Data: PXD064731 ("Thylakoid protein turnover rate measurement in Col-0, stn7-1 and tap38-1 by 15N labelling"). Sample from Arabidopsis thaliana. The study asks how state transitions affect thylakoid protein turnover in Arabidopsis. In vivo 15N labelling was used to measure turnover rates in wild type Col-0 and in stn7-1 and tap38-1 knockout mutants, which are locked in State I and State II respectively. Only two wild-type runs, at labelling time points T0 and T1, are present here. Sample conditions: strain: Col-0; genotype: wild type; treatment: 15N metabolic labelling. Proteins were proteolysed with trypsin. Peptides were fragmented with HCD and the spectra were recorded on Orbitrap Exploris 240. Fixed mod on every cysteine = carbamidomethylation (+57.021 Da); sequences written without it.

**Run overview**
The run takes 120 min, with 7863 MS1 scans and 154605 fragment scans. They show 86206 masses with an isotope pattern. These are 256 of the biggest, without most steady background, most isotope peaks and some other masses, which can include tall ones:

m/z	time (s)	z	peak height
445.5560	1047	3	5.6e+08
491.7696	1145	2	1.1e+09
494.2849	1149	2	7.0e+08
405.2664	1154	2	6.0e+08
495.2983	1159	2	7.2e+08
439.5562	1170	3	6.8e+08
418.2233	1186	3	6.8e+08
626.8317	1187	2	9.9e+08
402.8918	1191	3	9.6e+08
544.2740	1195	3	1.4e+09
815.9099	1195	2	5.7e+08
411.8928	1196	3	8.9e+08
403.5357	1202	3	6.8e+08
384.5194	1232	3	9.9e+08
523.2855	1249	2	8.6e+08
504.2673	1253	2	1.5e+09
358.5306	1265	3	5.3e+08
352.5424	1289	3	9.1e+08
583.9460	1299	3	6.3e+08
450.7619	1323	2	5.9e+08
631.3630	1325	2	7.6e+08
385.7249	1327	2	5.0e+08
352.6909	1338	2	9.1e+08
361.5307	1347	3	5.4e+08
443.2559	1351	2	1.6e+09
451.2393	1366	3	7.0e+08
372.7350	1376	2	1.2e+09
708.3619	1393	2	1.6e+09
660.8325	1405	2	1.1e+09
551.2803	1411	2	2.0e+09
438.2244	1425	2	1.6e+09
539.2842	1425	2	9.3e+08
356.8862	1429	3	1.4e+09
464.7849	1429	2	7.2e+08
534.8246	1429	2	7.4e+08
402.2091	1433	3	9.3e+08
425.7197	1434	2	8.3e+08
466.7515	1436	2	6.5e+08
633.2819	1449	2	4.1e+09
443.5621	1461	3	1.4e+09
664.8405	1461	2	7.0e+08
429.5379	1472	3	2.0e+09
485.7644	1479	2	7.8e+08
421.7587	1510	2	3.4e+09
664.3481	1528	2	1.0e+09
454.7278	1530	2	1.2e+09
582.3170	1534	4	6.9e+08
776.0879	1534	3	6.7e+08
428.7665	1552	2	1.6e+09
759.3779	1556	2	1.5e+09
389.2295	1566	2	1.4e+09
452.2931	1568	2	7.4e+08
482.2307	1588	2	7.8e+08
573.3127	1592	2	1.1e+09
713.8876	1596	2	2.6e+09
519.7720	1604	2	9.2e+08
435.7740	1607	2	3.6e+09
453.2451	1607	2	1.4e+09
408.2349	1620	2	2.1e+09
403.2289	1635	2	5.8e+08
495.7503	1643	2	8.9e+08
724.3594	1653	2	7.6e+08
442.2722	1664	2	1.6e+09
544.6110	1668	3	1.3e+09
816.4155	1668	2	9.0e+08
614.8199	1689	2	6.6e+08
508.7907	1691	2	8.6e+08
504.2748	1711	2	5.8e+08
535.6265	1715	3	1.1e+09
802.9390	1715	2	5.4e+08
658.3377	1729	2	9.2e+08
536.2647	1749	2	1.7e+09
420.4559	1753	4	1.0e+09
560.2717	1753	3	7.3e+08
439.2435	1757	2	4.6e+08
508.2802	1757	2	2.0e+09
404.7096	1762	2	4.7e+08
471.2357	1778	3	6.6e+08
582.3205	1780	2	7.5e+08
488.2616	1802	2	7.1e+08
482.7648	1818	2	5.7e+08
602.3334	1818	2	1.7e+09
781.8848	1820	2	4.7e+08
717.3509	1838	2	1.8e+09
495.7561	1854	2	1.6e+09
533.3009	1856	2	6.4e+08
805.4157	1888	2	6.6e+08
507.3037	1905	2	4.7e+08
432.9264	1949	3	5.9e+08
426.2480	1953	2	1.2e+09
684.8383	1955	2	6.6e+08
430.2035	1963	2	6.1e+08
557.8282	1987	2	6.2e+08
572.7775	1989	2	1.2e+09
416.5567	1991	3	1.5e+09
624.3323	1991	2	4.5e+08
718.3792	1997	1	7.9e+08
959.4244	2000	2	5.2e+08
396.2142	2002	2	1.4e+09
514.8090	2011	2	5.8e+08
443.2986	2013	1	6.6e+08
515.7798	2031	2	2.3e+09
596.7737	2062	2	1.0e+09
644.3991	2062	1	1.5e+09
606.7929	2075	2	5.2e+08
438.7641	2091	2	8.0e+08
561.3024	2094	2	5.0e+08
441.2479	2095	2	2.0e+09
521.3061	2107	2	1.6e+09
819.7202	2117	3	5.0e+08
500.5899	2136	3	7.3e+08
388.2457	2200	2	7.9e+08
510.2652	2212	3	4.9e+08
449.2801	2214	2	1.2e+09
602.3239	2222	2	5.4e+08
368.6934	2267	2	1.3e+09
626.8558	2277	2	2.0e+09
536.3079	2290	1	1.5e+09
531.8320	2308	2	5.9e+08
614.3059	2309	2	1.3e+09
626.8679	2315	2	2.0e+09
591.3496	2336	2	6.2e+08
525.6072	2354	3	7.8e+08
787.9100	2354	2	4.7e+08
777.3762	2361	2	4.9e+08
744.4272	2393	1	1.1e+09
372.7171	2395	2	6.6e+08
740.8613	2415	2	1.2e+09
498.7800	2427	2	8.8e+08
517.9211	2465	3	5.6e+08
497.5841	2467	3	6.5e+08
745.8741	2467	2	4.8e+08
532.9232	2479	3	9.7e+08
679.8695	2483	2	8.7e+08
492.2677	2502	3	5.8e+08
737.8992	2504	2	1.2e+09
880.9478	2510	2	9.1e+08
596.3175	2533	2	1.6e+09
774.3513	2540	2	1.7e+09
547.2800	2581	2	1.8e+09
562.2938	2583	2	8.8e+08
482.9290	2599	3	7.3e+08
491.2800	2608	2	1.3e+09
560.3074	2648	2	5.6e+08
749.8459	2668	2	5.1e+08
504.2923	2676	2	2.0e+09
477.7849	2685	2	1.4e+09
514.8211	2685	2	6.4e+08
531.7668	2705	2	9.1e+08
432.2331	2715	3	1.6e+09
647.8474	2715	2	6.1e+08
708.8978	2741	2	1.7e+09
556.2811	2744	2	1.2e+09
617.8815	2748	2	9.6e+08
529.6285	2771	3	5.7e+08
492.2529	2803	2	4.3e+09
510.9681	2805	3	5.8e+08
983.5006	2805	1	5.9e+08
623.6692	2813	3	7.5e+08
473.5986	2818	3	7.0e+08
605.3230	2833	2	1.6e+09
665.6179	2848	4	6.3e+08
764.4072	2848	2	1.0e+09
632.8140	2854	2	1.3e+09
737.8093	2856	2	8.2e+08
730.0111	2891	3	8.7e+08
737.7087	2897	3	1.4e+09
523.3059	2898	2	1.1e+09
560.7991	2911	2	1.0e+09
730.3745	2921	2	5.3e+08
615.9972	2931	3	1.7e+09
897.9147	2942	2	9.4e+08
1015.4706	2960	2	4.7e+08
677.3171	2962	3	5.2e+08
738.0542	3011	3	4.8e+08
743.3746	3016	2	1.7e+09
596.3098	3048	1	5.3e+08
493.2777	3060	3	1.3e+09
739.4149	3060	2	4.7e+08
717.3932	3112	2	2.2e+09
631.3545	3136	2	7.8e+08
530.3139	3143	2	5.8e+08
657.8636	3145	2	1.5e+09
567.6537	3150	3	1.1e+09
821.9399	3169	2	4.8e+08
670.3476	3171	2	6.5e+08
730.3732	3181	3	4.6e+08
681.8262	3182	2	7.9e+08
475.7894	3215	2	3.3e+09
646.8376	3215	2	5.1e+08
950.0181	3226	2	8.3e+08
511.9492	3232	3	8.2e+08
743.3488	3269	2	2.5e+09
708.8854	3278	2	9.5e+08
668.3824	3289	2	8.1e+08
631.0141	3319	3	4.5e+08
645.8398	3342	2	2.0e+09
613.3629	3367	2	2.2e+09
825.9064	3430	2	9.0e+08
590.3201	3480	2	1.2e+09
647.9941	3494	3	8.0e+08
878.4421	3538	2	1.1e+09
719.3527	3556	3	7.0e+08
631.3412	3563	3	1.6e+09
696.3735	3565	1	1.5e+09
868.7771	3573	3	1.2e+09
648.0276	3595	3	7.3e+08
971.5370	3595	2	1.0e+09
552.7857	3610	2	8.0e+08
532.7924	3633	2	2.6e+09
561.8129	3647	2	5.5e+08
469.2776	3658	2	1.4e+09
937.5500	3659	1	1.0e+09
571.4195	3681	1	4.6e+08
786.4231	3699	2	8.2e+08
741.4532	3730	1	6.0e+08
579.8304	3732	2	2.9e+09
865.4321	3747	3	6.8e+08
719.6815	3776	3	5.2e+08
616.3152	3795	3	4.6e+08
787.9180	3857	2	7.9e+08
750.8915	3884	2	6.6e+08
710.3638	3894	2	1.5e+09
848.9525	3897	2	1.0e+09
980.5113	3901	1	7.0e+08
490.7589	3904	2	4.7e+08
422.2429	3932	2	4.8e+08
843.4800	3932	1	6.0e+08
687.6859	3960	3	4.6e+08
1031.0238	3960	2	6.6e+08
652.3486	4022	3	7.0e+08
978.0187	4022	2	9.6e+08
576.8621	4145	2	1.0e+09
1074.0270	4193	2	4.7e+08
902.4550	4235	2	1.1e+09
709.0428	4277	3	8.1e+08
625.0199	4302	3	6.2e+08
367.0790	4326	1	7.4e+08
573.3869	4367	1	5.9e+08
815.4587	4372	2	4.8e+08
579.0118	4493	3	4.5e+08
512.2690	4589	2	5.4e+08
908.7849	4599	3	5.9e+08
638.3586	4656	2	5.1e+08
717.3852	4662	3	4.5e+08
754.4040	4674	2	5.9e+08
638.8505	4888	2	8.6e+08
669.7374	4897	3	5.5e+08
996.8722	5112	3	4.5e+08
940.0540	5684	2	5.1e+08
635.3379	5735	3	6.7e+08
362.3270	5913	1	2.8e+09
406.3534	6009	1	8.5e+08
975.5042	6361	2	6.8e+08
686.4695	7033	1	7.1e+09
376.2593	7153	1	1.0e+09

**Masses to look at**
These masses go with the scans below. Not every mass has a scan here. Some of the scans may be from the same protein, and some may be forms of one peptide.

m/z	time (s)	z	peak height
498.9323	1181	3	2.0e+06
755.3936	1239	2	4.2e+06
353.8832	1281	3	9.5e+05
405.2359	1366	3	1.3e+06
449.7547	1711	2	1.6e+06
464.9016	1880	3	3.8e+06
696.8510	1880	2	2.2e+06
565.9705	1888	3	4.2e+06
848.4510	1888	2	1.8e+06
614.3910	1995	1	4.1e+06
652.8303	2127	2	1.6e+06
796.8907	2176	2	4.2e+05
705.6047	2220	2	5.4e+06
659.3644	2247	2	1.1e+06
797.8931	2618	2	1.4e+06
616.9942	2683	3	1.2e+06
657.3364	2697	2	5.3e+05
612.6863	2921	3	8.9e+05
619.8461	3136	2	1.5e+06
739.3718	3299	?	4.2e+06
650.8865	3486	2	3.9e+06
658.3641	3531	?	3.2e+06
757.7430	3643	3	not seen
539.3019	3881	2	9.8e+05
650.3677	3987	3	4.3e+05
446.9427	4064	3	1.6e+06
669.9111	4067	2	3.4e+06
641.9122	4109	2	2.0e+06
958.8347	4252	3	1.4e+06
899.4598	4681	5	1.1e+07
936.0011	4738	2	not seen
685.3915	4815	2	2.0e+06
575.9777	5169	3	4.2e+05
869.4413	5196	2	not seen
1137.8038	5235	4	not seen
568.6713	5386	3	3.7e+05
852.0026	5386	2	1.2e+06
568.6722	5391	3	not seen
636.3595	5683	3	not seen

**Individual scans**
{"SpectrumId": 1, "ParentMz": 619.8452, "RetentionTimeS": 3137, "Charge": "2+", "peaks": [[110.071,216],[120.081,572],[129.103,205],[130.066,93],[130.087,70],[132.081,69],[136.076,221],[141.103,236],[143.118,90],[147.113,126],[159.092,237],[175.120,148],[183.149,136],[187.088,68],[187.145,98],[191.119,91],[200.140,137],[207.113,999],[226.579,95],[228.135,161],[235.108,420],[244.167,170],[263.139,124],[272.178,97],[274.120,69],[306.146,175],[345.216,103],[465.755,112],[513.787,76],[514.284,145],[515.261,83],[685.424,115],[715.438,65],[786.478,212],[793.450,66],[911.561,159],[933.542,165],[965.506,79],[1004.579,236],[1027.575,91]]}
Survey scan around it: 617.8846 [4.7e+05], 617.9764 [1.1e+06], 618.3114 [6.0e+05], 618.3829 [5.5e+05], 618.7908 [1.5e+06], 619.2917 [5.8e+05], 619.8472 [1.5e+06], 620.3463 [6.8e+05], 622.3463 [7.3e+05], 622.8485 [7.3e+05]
Possible identities:
* SFAFTLQVTPK [0.99]
Matched peaks: imm. F = 120.08 | y1-18 = 129.10 | y1-17 = 130.09 | y1 = 147.11 | internal QV-28 = 200.14 | a2 = 207.11 | internal QV = 228.14 | b2 = 235.11 | y2 = 244.17 | b3 = 306.15 | y3 = 345.22 | y6 = 685.42 | y7 = 786.48 | y8 = 933.54 | y9 = 1004.58

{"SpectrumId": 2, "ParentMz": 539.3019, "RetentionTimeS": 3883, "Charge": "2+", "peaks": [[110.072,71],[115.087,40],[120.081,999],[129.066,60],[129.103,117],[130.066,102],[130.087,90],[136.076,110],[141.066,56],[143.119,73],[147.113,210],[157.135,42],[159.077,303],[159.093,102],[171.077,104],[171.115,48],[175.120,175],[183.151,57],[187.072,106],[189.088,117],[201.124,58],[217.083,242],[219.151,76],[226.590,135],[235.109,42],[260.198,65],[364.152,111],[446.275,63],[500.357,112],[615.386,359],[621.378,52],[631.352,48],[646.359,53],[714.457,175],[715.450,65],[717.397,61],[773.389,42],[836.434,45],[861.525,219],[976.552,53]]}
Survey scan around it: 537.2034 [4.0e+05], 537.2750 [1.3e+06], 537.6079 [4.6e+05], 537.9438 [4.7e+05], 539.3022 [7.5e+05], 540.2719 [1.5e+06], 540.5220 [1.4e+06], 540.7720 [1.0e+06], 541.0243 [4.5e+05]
Possible identities:
* TDFVDVLLR [0.99]
Matched peaks: imm. F = 120.08 | y1 = 175.12 | a2 = 189.09 | b2 = 217.08 | b3 = 364.15 | y4 = 500.36 | y5 = 615.39 | y6 = 714.46 | y7 = 861.53 | y8 = 976.55

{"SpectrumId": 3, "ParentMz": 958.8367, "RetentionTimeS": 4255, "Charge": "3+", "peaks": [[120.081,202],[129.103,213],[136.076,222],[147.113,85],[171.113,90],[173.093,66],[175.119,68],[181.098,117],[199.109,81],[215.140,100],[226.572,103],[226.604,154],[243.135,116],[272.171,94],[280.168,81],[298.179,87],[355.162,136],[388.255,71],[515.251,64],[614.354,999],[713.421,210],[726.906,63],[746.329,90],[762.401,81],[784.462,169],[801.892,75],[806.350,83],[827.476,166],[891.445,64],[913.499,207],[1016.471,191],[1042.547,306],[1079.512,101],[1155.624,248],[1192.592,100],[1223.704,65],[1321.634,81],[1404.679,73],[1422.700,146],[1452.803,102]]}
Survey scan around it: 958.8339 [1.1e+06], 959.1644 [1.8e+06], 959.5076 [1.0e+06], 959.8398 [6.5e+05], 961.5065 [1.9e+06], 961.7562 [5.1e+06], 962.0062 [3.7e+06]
Possible identities:
* LKEEYVEGMLETPTVIEEAVPEQLK [0.99]
Matched peaks: y1-18 = 129.10 | imm. Y = 136.08 | y1 = 147.11 | internal AV = 171.11 | internal TP-18 = 181.10 | internal TP = 199.11 | internal LE-28 = 215.14 | internal LE = 243.14 | internal PTV-18 = 280.17 | internal PTV = 298.18 | internal PEQ = 355.16 | y3 = 388.26 | y5 = 614.35 | y6 = 713.42 | y13(2+) = 726.91 | b6 = 762.40 | y7 = 784.46 | b14-18(2+) = 801.89 | b7 = 891.45 | y8 = 913.50 | y9 = 1042.55 | b9 = 1079.51 | y10 = 1155.62 | b10 = 1192.59 | b11 = 1321.63 | b12-18 = 1404.68 | b12 = 1422.70 | y13 = 1452.80

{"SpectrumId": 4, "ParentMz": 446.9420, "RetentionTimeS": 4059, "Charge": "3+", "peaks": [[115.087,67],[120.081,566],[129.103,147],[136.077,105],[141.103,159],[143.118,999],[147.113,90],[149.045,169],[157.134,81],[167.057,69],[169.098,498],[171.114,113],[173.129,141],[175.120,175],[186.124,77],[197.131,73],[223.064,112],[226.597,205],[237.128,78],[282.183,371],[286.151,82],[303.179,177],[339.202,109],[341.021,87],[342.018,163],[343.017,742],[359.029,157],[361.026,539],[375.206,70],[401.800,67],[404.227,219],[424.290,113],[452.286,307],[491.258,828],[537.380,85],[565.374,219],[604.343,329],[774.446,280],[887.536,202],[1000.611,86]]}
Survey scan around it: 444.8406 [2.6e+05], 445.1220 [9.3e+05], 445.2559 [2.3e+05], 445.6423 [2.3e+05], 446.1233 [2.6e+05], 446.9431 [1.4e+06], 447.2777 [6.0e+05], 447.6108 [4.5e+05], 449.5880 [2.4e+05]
Possible identities:
* GIPAILGIISTQR [0.99]
Matched peaks: internal PA-28 = 141.10 | a2 = 143.12 | internal PA = 169.10 | b2 = 171.11 | y1 = 175.12 | y4-18(2+) = 237.13 | internal IPA = 282.18 | y2-17 = 286.15 | y2 = 303.18 | b4 = 339.20 | y3 = 404.23 | a5 = 424.29 | b5 = 452.29 | y4 = 491.26 | a6 = 537.38 | b6 = 565.37 | y5 = 604.34 | y7 = 774.45 | y8 = 887.54 | y9 = 1000.61

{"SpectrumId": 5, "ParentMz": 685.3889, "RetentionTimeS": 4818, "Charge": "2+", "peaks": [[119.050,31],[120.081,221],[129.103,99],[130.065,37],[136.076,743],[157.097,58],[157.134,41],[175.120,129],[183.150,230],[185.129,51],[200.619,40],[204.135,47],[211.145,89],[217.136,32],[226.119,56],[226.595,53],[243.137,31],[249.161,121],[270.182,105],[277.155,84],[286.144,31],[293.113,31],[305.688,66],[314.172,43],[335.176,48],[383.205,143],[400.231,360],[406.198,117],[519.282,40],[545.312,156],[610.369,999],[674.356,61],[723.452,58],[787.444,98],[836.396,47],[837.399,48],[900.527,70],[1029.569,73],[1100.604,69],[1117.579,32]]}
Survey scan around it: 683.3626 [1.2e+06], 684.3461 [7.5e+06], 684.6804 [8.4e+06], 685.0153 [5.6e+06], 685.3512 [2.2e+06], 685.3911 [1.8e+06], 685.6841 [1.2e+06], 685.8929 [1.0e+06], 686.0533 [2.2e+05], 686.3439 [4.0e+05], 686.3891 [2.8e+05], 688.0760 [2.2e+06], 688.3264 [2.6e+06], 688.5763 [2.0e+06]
Possible identities:
* GVLAEILEPIMGK [0.90]
Matched peaks: a2 = 129.10 | b2 = 157.10 | y2 = 204.14 | b3 = 270.18 | y3 = 335.18 | y5 = 545.31 | y6 = 674.36 | y7 = 787.44 | y8 = 900.53 | y9 = 1029.57 | y10 = 1100.60
Probable co-eluting peptide: IYELMDAVDDYIPIPQR, charge 3, m/z 684.35; its peaks: y1 = 175.12 | b2 = 277.16 | y3 = 400.23 | b3 = 406.20 | b4 = 519.28 | y5 = 610.37 | y6 = 723.45

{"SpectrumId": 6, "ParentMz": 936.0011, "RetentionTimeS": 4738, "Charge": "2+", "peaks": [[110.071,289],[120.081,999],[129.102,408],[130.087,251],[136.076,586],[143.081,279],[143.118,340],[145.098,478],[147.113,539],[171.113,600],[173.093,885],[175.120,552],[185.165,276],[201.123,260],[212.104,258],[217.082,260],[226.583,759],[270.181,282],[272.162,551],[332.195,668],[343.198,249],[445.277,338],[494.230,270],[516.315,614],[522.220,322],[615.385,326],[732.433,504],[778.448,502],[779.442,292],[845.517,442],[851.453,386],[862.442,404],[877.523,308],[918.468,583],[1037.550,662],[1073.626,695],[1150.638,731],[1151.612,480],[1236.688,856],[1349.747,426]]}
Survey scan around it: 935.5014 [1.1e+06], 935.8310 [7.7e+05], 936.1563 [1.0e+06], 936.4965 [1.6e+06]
Possible identities:
* AASEYLYDILTNASVIK [0.90]
Matched peaks: y1-18 = 129.10 | y1-17 = 130.09 | imm. Y = 136.08 | b2 = 143.08 | y1 = 147.11 | b3-18 = 212.10 | a5 = 494.23 | b5 = 522.22 | y7 = 732.43 | y8 = 845.52 | y10 = 1073.63 | y11 = 1236.69 | y12 = 1349.75
Probable co-eluting peptide: TAVATDTILNQQGQNVICVYVAIGQK, charge 3, m/z 935.49; its peaks: b2 = 173.09 | b3 = 272.16 | y3 = 332.20 | b4 = 343.20 | y4 = 445.28 | y5 = 516.32 | y6 = 615.39 | y7 = 778.45 | y8 = 877.52 | y9 = 1037.55 | y10 = 1150.64

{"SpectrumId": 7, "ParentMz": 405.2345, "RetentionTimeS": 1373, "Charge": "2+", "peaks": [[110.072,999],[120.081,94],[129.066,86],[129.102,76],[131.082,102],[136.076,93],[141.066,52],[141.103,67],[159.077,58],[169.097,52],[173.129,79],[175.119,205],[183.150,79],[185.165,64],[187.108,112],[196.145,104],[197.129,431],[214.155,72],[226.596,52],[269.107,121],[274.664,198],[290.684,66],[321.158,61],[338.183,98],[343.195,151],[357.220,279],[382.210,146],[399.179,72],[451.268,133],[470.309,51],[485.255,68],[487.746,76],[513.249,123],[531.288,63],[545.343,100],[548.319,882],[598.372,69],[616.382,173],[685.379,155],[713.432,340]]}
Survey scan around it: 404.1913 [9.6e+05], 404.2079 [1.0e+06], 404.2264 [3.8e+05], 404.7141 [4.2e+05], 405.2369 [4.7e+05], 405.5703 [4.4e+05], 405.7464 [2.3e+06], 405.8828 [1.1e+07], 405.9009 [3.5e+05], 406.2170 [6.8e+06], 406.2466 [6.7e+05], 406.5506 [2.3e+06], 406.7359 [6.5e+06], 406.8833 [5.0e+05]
Possible identities: not identified

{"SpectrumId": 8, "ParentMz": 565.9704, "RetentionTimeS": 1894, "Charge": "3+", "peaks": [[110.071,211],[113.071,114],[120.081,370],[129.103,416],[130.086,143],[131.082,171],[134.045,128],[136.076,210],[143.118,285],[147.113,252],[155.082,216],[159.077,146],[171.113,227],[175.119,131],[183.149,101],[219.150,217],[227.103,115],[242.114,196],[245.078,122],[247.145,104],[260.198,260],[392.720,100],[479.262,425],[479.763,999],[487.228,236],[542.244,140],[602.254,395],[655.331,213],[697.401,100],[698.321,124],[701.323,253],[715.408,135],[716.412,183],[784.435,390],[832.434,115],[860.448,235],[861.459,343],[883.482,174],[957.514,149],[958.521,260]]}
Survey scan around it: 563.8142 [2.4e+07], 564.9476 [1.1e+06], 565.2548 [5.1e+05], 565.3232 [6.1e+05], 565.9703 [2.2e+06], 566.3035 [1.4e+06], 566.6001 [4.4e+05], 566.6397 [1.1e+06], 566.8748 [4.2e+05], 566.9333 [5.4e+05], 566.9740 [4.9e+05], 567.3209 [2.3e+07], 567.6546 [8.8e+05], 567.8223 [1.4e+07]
Possible identities:
* GTPESVELVSGATIHAK [0.90]
Matched peaks: imm. H = 110.07 | y1-18 = 129.10 | y1-17 = 130.09 | a2 = 131.08 | y1 = 147.11 | b2 = 159.08 | y8(2+) = 392.72 | y7 = 697.40 | y8 = 784.44

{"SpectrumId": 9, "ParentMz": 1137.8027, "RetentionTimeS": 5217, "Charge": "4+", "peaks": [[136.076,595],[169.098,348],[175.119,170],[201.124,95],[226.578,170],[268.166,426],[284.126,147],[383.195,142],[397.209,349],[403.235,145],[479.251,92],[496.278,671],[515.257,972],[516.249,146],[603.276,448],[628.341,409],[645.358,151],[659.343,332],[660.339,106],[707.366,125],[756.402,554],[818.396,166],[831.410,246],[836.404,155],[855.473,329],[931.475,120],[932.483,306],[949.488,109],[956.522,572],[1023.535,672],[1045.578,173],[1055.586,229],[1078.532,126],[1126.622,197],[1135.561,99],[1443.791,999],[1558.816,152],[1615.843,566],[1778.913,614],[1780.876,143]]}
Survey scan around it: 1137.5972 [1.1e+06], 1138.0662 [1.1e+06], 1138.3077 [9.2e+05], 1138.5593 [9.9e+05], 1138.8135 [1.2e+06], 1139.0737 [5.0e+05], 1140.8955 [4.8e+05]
Possible identities: unassigned

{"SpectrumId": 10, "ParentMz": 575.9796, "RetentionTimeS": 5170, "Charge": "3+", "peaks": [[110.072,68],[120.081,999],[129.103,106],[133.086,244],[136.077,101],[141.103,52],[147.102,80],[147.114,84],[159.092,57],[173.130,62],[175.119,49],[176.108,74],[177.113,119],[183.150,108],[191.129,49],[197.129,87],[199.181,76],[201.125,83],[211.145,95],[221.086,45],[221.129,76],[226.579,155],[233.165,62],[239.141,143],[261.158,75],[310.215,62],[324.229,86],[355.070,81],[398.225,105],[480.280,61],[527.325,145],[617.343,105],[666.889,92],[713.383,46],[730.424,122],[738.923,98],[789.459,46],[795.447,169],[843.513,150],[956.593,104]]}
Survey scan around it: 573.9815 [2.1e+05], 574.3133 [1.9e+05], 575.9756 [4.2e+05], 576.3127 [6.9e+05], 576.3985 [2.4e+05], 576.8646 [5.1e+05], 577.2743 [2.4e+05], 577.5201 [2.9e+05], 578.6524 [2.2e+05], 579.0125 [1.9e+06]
Possible identities:
* EVEELLAFPAFLGYK [0.90]
Matched peaks: imm. F = 120.08 | y1-18 = 129.10 | imm. Y = 136.08 | y1 = 147.11 | a2 = 201.13 | y7(2+) = 398.23 | y4 = 480.28 | b6 = 713.38 | y7 = 795.45
Probable co-eluting peptide: VPLILGIWGGK, charge 2, m/z 576.86; its peaks: b2 = 197.13 | y3 = 261.16 | b3 = 310.22 | y6 = 617.34 | y8 = 843.51

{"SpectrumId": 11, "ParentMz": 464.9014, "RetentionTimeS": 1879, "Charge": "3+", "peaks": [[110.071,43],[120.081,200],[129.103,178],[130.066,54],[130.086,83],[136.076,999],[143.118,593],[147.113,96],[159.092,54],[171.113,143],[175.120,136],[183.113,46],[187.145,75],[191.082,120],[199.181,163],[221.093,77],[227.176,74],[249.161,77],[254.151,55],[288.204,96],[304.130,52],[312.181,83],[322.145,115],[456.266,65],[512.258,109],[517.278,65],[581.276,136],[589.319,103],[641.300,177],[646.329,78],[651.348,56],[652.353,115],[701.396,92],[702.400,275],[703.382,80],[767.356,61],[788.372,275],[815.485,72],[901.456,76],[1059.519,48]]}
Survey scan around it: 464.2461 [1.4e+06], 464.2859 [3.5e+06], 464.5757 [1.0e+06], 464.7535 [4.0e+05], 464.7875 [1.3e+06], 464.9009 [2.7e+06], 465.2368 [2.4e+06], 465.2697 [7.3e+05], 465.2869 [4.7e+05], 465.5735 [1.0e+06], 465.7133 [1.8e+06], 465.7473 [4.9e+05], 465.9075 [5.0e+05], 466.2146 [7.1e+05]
Possible identities:
* AVYGTLFEAEHR [0.99]
Matched peaks: imm. H = 110.07 | imm. F = 120.08 | imm. Y = 136.08 | a2 = 143.12 | b2 = 171.11 | y1 = 175.12 | internal YG = 221.09 | y2 = 312.18 | y4 = 512.26 | y5 = 641.30 | y6 = 788.37 | y7 = 901.46 | y9 = 1059.52

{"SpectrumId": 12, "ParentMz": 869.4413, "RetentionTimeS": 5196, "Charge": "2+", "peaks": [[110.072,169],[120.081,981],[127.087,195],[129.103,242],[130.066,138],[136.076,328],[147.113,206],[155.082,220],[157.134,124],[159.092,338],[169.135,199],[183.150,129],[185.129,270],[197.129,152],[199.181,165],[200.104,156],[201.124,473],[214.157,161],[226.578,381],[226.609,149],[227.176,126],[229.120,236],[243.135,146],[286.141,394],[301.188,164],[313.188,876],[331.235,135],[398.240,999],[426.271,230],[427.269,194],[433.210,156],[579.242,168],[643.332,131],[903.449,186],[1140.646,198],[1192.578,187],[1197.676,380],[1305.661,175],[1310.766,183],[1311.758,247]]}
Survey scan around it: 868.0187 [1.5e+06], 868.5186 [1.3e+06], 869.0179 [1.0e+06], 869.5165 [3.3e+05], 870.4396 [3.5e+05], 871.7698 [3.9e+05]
Possible identities:
* DIGFIEEETEMILAK [0.90]
Matched peaks: imm. F = 120.08 | y1-18 = 129.10 | y1 = 147.11 | a2 = 201.12 | b2 = 229.12 | b3 = 286.14 | y3 = 331.24 | b4 = 433.21 | y10 = 1192.58 | y11 = 1305.66

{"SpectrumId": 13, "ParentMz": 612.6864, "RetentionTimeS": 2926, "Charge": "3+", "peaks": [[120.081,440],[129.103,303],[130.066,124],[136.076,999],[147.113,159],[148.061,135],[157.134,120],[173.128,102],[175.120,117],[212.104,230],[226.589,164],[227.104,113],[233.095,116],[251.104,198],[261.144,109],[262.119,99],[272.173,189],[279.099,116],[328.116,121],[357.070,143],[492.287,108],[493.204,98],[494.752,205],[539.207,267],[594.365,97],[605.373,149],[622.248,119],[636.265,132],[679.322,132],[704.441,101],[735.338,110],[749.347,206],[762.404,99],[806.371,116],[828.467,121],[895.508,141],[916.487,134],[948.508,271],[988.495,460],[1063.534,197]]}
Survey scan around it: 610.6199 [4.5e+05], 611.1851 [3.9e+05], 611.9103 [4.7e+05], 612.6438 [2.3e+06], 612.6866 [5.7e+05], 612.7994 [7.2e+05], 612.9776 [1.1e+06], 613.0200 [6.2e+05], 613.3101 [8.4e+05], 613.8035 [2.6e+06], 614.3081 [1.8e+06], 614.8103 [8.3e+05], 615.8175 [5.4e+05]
Possible identities:
* RPVILNSDLDSQLIPR [0.90]
Matched peaks: y1 = 175.12 | y2 = 272.17 | y7 = 828.47 | b8 = 895.51

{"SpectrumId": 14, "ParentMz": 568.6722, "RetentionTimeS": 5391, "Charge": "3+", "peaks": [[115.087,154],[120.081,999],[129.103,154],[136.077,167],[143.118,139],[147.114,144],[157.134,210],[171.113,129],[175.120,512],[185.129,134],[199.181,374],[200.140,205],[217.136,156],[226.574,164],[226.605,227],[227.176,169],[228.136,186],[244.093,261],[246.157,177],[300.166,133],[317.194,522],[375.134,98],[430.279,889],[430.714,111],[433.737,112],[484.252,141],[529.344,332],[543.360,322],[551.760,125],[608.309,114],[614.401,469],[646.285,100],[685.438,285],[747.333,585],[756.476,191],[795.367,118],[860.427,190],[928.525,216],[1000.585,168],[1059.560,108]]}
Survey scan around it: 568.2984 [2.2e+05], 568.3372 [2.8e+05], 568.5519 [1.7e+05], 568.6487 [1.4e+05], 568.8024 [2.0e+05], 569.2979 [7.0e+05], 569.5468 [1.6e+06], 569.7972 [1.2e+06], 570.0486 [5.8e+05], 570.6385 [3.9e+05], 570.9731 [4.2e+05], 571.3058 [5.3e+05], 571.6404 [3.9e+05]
Possible identities:
* LISFLEPFGGIGIIAR isolated at M+1 [0.90]
Matched peaks: imm. F = 120.08 | y1 = 175.12 | a2 = 199.18 | b2 = 227.18 | internal GGI = 228.14 | y2 = 246.16 | y5 = 529.34 | y8 = 756.48

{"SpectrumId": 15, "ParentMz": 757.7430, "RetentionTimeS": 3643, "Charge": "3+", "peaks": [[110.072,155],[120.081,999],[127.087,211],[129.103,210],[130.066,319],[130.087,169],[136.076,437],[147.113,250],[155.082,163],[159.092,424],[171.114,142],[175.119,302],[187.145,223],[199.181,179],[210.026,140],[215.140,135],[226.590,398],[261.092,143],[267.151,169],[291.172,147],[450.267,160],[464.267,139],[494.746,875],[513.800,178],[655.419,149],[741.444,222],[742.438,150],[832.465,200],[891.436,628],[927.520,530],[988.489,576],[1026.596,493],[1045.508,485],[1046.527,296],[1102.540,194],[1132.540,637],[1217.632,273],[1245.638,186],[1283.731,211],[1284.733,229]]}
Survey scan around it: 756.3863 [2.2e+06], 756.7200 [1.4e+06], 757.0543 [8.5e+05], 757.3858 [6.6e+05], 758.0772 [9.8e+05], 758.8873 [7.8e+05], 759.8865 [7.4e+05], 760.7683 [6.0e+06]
Possible identities:
* ILRPGGFWVLSGPPVNYENR [0.90]
Matched peaks: imm. F = 120.08 | internal PG-28 = 127.09 | imm. Y = 136.08 | internal PG = 155.08 | imm. W = 159.09 | y1 = 175.12 | a2 = 199.18 | b8(2+) = 464.27 | y8(2+) = 494.75 | b9(2+) = 513.80 | b7 = 741.44 | y7 = 891.44 | b8 = 927.52 | y8 = 988.49 | b9 = 1026.60 | y9 = 1045.51 | y10 = 1132.54 | y11 = 1245.64 | b12 = 1283.73 | b12 13C = 1284.73

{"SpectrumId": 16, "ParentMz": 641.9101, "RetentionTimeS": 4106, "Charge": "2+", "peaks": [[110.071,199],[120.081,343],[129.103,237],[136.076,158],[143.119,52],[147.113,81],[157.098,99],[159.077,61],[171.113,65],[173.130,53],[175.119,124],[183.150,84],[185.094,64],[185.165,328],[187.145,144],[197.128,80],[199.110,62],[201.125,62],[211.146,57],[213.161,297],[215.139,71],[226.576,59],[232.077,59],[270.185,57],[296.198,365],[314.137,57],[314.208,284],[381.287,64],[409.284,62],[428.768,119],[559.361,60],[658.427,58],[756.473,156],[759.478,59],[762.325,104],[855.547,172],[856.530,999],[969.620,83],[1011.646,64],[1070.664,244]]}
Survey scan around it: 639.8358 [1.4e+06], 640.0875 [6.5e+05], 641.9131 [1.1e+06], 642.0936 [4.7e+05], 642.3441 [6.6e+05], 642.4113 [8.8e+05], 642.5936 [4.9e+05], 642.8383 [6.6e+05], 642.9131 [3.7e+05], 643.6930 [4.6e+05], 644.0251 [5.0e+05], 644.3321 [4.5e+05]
Possible identities:
* VLTLPTVLTLGR [0.90]
* VITLPTVLTLGR [0.05]
Matched peaks (first sequence): internal LG-28 = 143.12 | internal LG = 171.11 | internal TV-28 = 173.13 | y1 = 175.12 | internal LP-28 = 183.15 | a2 = 185.17 | internal LT-28 = 187.15 | internal LT-18 = 197.13 | internal PT = 199.11 | internal TV = 201.13 | internal LP = 211.15 | b2 = 213.16 | internal LT = 215.14 | b3-18 = 296.20 | b3 = 314.21 | b4-18 = 409.28 | y8(2+) = 428.77 | y5 = 559.36 | y6 = 658.43 | y7 = 759.48 | y8 = 856.53 | y9 = 969.62 | y10 = 1070.66

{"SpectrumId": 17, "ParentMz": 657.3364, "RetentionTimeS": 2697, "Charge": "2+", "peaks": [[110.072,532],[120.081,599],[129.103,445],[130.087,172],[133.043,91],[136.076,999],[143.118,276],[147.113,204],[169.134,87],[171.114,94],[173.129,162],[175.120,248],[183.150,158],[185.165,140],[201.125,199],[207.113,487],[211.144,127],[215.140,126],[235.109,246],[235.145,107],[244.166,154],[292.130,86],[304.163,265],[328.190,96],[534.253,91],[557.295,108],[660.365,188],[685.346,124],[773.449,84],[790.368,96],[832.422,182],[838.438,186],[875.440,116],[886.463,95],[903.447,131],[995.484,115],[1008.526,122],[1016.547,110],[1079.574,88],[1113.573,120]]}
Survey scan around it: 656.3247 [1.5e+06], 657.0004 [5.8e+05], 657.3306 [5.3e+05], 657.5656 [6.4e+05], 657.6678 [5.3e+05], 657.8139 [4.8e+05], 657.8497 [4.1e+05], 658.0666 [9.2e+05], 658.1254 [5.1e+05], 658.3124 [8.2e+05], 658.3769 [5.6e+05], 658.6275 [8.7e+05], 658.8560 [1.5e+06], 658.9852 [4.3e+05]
Possible identities:
* SFAGLTSEQVFK [0.90]
Matched peaks: imm. F = 120.08 | y1-18 = 129.10 | y1-17 = 130.09 | y1 = 147.11 | a2 = 207.11 | b2 = 235.11 | y7 = 838.44 | y9 = 1008.53 | y10 = 1079.57

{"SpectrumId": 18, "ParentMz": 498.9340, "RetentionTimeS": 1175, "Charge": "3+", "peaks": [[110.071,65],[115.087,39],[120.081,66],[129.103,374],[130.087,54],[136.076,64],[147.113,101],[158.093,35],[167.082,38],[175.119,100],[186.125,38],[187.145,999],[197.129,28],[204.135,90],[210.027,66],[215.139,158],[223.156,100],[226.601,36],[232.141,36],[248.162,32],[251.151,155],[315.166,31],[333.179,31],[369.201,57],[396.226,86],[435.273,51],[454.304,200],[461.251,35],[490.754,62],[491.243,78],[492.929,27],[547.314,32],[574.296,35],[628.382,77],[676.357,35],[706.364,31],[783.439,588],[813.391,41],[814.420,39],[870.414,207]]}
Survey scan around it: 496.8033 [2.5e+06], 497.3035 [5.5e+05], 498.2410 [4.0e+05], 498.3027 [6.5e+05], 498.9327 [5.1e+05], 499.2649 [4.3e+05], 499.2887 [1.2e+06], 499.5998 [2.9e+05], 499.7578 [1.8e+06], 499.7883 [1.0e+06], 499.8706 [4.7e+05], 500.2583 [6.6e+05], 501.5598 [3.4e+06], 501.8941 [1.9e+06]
Possible identities:
* KGM[+15.9949]PLYIVCNKR [0.40]
* anything else [0.60]
Matched peaks: imm. Y = 136.08 | y1-17 = 158.09 | b3(2+) = 167.08 | y1 = 175.12 | b2 = 186.13 | p-18(3+) = 492.93 | y5 = 676.36 | b6 = 706.36

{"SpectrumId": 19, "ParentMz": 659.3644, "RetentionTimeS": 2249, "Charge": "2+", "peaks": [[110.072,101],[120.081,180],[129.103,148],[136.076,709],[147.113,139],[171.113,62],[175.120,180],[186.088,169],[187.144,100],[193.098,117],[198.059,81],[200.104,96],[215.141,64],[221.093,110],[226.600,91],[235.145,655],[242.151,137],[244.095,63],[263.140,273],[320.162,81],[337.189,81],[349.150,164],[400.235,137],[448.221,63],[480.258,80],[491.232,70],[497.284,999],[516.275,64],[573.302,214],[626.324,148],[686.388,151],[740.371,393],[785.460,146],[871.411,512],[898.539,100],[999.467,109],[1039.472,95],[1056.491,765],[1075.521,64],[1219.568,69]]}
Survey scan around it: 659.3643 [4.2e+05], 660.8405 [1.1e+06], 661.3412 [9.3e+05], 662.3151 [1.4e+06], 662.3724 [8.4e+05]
Possible identities:
* GYAQLVIGPAGSGK [0.98]
Matched peaks: y1-18 = 129.10 | imm. Y = 136.08 | y1 = 147.11 | a2 = 193.10 | b2 = 221.09 | y6 = 516.28 | y7 = 573.30 | y8 = 686.39 | y9 = 785.46 | y10 = 898.54

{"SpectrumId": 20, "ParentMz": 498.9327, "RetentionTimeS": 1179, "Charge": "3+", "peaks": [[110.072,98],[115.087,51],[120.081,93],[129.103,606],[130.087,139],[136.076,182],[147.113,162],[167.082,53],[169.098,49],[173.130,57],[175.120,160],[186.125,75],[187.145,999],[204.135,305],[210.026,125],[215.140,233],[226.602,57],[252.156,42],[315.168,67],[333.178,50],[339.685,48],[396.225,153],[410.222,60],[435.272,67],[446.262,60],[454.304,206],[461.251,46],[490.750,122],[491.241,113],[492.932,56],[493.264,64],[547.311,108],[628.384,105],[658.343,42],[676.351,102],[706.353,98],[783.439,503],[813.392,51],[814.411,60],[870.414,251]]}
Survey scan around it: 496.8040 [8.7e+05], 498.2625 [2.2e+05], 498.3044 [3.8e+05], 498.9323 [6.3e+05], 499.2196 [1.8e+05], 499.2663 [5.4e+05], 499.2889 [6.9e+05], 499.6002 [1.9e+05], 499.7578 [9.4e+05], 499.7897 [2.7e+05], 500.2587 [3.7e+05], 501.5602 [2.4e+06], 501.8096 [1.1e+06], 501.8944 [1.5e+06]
Possible identities:
* KGM[+15.9949]PLYIVCNKR [0.35]
* anything else [0.65]
Matched peaks: imm. Y = 136.08 | b3(2+) = 167.08 | b2-17 = 169.10 | y1 = 175.12 | b2 = 186.13 | b7(2+) = 410.22 | p-18(3+) = 492.93 | p-18(3+) 13C = 493.26 | y5 = 676.35 | b6 = 706.35

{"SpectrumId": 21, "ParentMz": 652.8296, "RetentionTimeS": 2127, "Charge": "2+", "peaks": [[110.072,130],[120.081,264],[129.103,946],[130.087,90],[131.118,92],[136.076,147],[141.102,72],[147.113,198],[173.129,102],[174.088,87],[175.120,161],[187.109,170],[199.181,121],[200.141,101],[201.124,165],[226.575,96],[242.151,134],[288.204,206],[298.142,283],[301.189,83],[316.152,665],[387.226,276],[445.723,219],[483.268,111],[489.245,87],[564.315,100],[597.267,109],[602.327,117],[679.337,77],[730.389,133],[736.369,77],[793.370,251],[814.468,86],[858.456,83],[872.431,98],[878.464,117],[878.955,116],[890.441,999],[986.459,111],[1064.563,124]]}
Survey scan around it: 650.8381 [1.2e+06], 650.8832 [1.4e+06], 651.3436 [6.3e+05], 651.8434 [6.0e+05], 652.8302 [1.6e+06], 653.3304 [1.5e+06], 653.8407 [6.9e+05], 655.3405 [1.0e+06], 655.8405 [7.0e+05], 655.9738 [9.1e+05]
Possible identities:
* ISDVPGGN[+0.9840]GNVFK [0.98]
Matched peaks: imm. F = 120.08 | y1-18 = 129.10 | y1-17 = 130.09 | y1 = 147.11 | a2 = 173.13 | b2 = 201.12 | b3-18 = 298.14 | b3 = 316.15 | y9(2+) = 445.72 | y5 = 564.32 | y6 = 679.34 | y7 = 736.37 | y9 = 890.44

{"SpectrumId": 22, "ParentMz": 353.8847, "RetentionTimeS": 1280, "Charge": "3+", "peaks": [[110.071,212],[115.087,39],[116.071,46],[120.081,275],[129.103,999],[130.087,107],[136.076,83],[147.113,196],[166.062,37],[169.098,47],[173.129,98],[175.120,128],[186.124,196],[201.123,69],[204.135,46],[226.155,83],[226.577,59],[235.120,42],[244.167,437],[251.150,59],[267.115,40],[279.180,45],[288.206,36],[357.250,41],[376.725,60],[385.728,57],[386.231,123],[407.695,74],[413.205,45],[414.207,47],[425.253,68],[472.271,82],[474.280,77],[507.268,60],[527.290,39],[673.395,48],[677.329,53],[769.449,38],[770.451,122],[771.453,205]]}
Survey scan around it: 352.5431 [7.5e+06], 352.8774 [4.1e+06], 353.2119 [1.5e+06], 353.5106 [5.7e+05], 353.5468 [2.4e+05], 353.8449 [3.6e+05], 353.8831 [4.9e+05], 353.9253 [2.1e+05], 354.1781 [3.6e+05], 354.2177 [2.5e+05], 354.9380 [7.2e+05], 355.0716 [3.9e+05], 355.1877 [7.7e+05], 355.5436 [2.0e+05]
Possible identities:
* IPPHLLNAGK [0.70]
* anything else [0.30]
Matched peaks: imm. H = 110.07 | y1-18 = 129.10 | y1-17 = 130.09 | y1 = 147.11 | y2-18 = 186.12 | y2 = 204.14 | y7(2+) = 376.73 | y8(2+) = 425.25

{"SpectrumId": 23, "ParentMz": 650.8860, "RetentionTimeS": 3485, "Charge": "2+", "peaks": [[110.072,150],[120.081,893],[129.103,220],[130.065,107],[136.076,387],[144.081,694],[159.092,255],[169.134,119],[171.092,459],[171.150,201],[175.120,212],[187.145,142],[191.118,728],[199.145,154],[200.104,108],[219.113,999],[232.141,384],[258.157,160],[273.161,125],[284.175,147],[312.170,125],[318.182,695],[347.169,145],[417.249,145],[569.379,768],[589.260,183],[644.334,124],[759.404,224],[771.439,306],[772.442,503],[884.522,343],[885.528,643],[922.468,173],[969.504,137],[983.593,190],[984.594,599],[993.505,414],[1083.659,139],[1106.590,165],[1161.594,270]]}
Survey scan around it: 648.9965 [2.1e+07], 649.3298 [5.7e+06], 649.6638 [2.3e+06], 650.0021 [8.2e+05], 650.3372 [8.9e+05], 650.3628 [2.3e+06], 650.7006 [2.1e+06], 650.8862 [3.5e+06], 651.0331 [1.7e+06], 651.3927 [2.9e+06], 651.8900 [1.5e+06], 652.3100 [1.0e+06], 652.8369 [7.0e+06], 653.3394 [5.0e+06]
Possible identities:
* AFVVISDPIIAR [0.99]
Matched peaks: imm. F = 120.08 | internal VV-28 = 171.15 | y1 = 175.12 | a2 = 191.12 | internal VV = 199.15 | b2 = 219.11 | b3 = 318.18 | b4 = 417.25 | y5 = 569.38 | y7 = 771.44 | y8 = 884.52 | y9 = 983.59

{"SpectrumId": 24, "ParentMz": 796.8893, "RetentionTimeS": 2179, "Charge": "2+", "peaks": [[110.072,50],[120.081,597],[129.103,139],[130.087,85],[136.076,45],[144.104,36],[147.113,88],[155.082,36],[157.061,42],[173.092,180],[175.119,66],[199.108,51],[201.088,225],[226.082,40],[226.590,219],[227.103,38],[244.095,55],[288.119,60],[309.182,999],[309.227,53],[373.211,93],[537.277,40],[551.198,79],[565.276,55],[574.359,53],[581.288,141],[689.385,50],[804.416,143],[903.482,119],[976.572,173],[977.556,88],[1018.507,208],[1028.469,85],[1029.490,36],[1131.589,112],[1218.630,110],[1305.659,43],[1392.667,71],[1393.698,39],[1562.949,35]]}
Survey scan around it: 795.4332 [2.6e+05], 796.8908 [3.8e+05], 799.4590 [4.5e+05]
Possible identities:
* AESSSLDVDDSLQVK [0.99]
Matched peaks: y1-18 = 129.10 | y1-17 = 130.09 | y1 = 147.11 | a2 = 173.09 | b2 = 201.09 | b3 = 288.12 | y5 = 574.36 | y6 = 689.39 | y7 = 804.42 | y8 = 903.48 | y9 = 1018.51 | y10 = 1131.59 | y11 = 1218.63 | y12 = 1305.66 | y13 = 1392.67

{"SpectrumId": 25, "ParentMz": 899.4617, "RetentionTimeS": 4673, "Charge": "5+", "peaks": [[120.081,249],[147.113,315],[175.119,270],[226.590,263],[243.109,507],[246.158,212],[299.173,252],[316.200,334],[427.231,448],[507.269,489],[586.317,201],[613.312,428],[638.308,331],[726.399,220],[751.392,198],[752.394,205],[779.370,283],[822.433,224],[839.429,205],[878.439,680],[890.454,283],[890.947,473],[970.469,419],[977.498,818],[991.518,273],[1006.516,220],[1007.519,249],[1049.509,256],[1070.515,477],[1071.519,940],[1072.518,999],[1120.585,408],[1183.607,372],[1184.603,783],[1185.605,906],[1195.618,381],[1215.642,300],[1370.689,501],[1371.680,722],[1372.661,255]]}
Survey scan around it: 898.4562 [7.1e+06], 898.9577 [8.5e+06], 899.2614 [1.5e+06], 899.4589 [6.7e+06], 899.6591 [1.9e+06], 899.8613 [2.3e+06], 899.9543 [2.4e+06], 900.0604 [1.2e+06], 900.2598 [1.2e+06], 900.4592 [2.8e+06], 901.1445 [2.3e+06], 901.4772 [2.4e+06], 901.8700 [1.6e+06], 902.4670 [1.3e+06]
Possible identities: no reliable match

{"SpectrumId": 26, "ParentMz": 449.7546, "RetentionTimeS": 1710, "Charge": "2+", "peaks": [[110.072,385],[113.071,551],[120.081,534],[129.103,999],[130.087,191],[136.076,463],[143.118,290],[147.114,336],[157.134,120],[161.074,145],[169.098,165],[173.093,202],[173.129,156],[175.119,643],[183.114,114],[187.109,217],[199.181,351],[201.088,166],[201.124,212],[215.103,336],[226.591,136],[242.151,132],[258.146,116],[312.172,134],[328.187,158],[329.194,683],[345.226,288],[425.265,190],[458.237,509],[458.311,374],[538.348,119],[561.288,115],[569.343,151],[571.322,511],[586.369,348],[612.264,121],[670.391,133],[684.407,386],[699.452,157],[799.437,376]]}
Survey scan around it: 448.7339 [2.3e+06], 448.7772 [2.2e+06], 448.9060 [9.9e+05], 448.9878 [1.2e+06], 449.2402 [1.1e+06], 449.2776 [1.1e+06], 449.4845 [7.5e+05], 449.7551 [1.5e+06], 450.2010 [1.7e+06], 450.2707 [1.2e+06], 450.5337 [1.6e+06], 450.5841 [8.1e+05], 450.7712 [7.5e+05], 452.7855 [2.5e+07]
Possible identities:
* VDLIEPGR [0.99]
Matched peaks: y1 = 175.12 | a2 = 187.11 | b2 = 215.10 | b3 = 328.19 | y3 = 329.19 | y4 = 458.24 | y5 = 571.32 | y6 = 684.41 | y7 = 799.44

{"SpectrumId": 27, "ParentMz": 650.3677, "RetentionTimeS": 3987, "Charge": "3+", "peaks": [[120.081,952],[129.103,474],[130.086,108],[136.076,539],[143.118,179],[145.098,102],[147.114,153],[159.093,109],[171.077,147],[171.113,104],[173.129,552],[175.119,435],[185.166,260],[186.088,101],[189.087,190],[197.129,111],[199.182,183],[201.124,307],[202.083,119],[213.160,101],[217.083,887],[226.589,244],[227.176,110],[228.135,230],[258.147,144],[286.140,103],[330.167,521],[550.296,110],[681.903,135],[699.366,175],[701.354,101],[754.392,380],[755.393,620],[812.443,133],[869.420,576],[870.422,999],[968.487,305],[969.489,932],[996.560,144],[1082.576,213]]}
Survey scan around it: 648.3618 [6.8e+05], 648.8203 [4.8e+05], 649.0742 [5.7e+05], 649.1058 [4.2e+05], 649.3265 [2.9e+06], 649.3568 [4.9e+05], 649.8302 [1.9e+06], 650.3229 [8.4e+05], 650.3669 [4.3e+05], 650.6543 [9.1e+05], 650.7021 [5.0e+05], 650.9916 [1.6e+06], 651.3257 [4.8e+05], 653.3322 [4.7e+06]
Possible identities:
* SIGIDTPGLVALLGSHSVGR [0.90]
Matched peaks: a2 = 173.13 | y1 = 175.12 | b2 = 201.12 | b3 = 258.15 | y14(2+) = 681.90 | y7 = 699.37 | y8 = 812.44 | y10 = 996.56
Probable co-eluting peptide: TDIVDGFFLDR, charge 2, m/z 649.33; its peaks: b2 = 217.08 | b3 = 330.17 | y6 = 754.39 | y7 = 869.42 | y8 = 968.49

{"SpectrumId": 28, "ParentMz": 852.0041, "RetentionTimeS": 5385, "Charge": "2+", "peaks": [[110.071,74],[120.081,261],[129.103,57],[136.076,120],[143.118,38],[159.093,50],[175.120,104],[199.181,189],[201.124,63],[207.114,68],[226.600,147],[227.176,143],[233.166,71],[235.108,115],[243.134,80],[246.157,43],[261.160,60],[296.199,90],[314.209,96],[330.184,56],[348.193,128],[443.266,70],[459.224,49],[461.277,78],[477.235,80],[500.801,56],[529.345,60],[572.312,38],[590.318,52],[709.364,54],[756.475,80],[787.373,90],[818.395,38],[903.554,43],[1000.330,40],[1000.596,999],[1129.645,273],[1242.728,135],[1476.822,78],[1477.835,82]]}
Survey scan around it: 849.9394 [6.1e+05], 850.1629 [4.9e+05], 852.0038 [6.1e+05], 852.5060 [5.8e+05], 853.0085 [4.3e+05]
Possible identities:
* LISFLEPFGGIGIIAR [0.99]
Matched peaks: imm. F = 120.08 | y1 = 175.12 | a2 = 199.18 | internal IS = 201.12 | internal SF-28 = 207.11 | b2 = 227.18 | internal FL-28 = 233.17 | internal SF = 235.11 | internal LE = 243.13 | y2 = 246.16 | internal FL = 261.16 | b3-18 = 296.20 | b3 = 314.21 | internal ISF-18 = 330.18 | internal ISF = 348.19 | b4-18 = 443.27 | b4 = 461.28 | internal SFLE = 477.24 | y10(2+) = 500.80 | y5 = 529.35 | y8 = 756.48 | y9 = 903.55 | y10 = 1000.60 | y11 = 1129.65 | y12 = 1242.73 | y14 = 1476.82 | y14 13C = 1477.84

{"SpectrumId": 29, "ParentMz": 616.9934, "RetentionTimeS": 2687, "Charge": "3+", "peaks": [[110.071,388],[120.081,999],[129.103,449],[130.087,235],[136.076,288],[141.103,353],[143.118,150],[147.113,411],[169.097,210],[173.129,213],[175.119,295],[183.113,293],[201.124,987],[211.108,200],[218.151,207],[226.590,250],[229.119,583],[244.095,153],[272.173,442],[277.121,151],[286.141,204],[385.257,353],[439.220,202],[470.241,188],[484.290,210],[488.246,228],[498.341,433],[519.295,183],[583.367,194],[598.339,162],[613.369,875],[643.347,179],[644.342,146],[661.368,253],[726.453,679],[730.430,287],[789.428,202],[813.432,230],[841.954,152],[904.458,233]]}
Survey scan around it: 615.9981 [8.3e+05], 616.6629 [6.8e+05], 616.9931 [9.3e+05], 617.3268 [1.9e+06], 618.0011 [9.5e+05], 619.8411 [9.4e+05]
Possible identities:
* [-17.0265]-QLLHSVQDSQFVHSIK [0.99]
Matched peaks: imm. H = 110.07 | imm. F = 120.08 | y1-18 = 129.10 | y1-17 = 130.09 | y1 = 147.11 | y4 = 484.29 | y5 = 583.37 | y11(2+) = 644.34 | b6 = 661.37 | y6 = 730.43 | b7 = 789.43 | b8 = 904.46

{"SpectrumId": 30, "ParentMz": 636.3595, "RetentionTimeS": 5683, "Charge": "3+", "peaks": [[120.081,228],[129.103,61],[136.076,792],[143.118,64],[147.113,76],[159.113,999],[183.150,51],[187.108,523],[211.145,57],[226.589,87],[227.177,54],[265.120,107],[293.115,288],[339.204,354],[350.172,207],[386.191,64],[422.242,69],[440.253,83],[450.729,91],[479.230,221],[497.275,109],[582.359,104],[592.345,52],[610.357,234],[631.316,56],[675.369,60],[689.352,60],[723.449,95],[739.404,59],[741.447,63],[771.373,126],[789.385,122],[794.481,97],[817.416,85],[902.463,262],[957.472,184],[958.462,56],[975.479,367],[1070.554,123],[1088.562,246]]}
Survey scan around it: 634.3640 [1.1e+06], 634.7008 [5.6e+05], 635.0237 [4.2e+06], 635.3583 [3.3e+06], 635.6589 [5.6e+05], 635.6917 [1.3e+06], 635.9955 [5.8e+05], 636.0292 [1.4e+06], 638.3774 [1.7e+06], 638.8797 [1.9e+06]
Possible identities: none found

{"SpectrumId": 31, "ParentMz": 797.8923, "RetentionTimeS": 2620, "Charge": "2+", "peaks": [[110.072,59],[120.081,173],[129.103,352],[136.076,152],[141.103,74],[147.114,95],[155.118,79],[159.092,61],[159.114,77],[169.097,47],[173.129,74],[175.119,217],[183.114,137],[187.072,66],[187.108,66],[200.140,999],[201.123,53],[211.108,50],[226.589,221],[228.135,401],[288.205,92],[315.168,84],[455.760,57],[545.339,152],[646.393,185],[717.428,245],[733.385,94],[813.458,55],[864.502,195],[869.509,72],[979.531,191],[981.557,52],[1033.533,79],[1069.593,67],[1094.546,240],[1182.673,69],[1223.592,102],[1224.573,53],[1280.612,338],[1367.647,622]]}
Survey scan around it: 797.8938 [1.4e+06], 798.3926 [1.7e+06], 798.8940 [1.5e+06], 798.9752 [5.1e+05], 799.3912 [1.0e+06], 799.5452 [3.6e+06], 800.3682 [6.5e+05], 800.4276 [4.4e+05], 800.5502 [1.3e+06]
Possible identities:
* NLSGEDDFATGTVLR [0.99]
Matched peaks: imm. F = 120.08 | internal LS-28 = 173.13 | y1 = 175.12 | internal LS-18 = 183.11 | internal GE = 187.07 | a2 = 200.14 | internal LS = 201.12 | b2-17 = 211.11 | b2 = 228.14 | y2 = 288.21 | b3 = 315.17 | y5 = 545.34 | y6 = 646.39 | y7 = 717.43 | y8 = 864.50 | y9 = 979.53 | y10 = 1094.55 | y11 = 1223.59 | y12 = 1280.61 | y13 = 1367.65

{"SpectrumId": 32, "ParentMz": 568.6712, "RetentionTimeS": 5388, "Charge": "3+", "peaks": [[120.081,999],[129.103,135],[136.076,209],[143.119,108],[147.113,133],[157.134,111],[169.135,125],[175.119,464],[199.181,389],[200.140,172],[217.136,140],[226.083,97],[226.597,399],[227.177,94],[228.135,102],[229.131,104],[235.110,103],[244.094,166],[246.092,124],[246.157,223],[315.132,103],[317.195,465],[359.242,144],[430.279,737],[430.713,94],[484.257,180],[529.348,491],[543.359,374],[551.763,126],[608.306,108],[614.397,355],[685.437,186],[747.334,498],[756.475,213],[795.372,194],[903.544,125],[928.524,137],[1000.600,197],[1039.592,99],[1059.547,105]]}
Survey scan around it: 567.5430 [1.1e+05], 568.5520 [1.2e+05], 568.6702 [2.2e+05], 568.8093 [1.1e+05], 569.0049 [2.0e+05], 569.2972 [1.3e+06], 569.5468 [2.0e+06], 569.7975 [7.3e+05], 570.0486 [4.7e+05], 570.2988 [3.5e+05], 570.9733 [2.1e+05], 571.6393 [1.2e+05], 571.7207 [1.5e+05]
Possible identities:
* LISFLEPFGGIGIIAR isolated at M+1 [0.99]
Matched peaks: imm. F = 120.08 | y1 = 175.12 | a2 = 199.18 | b2 = 227.18 | internal GGI = 228.14 | y2-17 = 229.13 | y2 = 246.16 | y3 = 359.24 | y5 = 529.35 | y8 = 756.48 | y9 = 903.54 | y10 = 1000.60

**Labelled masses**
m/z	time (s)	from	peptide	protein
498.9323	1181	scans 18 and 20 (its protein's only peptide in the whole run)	KGM[+15.9949]PLYIVCNKR (only a guess)	F19K23.8, if the peptide is right (rests on one peptide)
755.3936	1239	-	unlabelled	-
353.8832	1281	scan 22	IPPHLLNAGK (uncertain)	hypothetical protein (A0A178W7W7), if the peptide is right
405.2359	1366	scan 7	unlabelled	-
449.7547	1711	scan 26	VDLIEPGR	hypothetical protein (A0A178W7W7)
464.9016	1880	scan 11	AVYGTLFEAEHR	CYP97B3
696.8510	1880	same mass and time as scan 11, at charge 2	AVYGTLFEAEHR	CYP97B3
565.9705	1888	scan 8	GTPESVELVSGATIHAK	CYP97B3
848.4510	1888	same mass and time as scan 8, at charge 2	GTPESVELVSGATIHAK	CYP97B3
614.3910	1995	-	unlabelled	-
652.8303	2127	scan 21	ISDVPGGN[+0.9840]GNVFK	ERD3
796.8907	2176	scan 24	AESSSLDVDDSLQVK	ERD3
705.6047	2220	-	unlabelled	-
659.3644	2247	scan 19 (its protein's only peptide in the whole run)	GYAQLVIGPAGSGK	GPN-loop GTPase 3 (A0A5S9XS00) (rests on one peptide)
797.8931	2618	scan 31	NLSGEDDFATGTVLR	MTERF8
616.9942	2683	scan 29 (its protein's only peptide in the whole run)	[-17.0265]-QLLHSVQDSQFVHSIK	BGLU26 (rests on one peptide)
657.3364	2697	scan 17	SFAGLTSEQVFK	MTERF8
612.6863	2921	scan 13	RPVILNSDLDSQLIPR	MTERF8
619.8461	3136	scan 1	SFAFTLQVTPK	MLP43
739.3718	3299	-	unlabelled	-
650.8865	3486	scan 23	AFVVISDPIIAR	CYP97B3
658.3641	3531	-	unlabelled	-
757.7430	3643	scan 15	ILRPGGFWVLSGPPVNYENR	ERD3
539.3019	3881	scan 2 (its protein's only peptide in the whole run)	TDFVDVLLR	CYP71A22 (or a close relative) (rests on one peptide)
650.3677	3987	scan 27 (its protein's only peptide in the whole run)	SIGIDTPGLVALLGSHSVGR	PER42 (rests on one peptide)
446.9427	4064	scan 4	GIPAILGIISTQR	ERD3 (or a close relative)
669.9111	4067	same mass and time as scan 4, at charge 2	GIPAILGIISTQR	ERD3 (or a close relative)
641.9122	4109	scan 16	VLTLPTVLTLGR	PGPS1 (or a close relative)
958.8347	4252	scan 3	LKEEYVEGMLETPTVIEEAVPEQLK	PAP13
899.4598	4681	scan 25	unlabelled	-
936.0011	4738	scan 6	AASEYLYDILTNASVIK	MSF3.15
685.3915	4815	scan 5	GVLAEILEPIMGK	CYP97B3
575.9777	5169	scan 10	EVEELLAFPAFLGYK	MTERF8
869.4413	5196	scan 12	DIGFIEEETEMILAK	MTERF8
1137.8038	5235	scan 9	unlabelled	-
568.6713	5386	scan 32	LISFLEPFGGIGIIAR isolated at M+1	MTERF8
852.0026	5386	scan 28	LISFLEPFGGIGIIAR	MTERF8
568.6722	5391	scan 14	LISFLEPFGGIGIIAR isolated at M+1	MTERF8
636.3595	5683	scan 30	unlabelled	-

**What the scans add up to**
- Scans 4, 15, 21 and 24: 4 peptides of Probable methyltransferase PMT21 (ERD3, Q94II3). These scans cover residues 52-66, 237-249, 283-302 and 411-423 of its 600 residues. 1 of the peptides could also come from a close relative.
- Scans 5, 8, 11 and 23: 4 peptides of Cytochrome P450 97B3, chloroplastic (CYP97B3, O23365). These scans cover residues 122-133, 146-158, 255-266 and 552-568 of its 580 residues.
- Scans 10, 12, 13, 14, 17, 28, 31 and 32: 6 peptides of Transcription termination factor MTERF8, chloroplastic (MTERF8, Q9FK23). These scans cover residues 87-101, 222-253, 259-273, 295-306 and 441-455 of its 500 residues.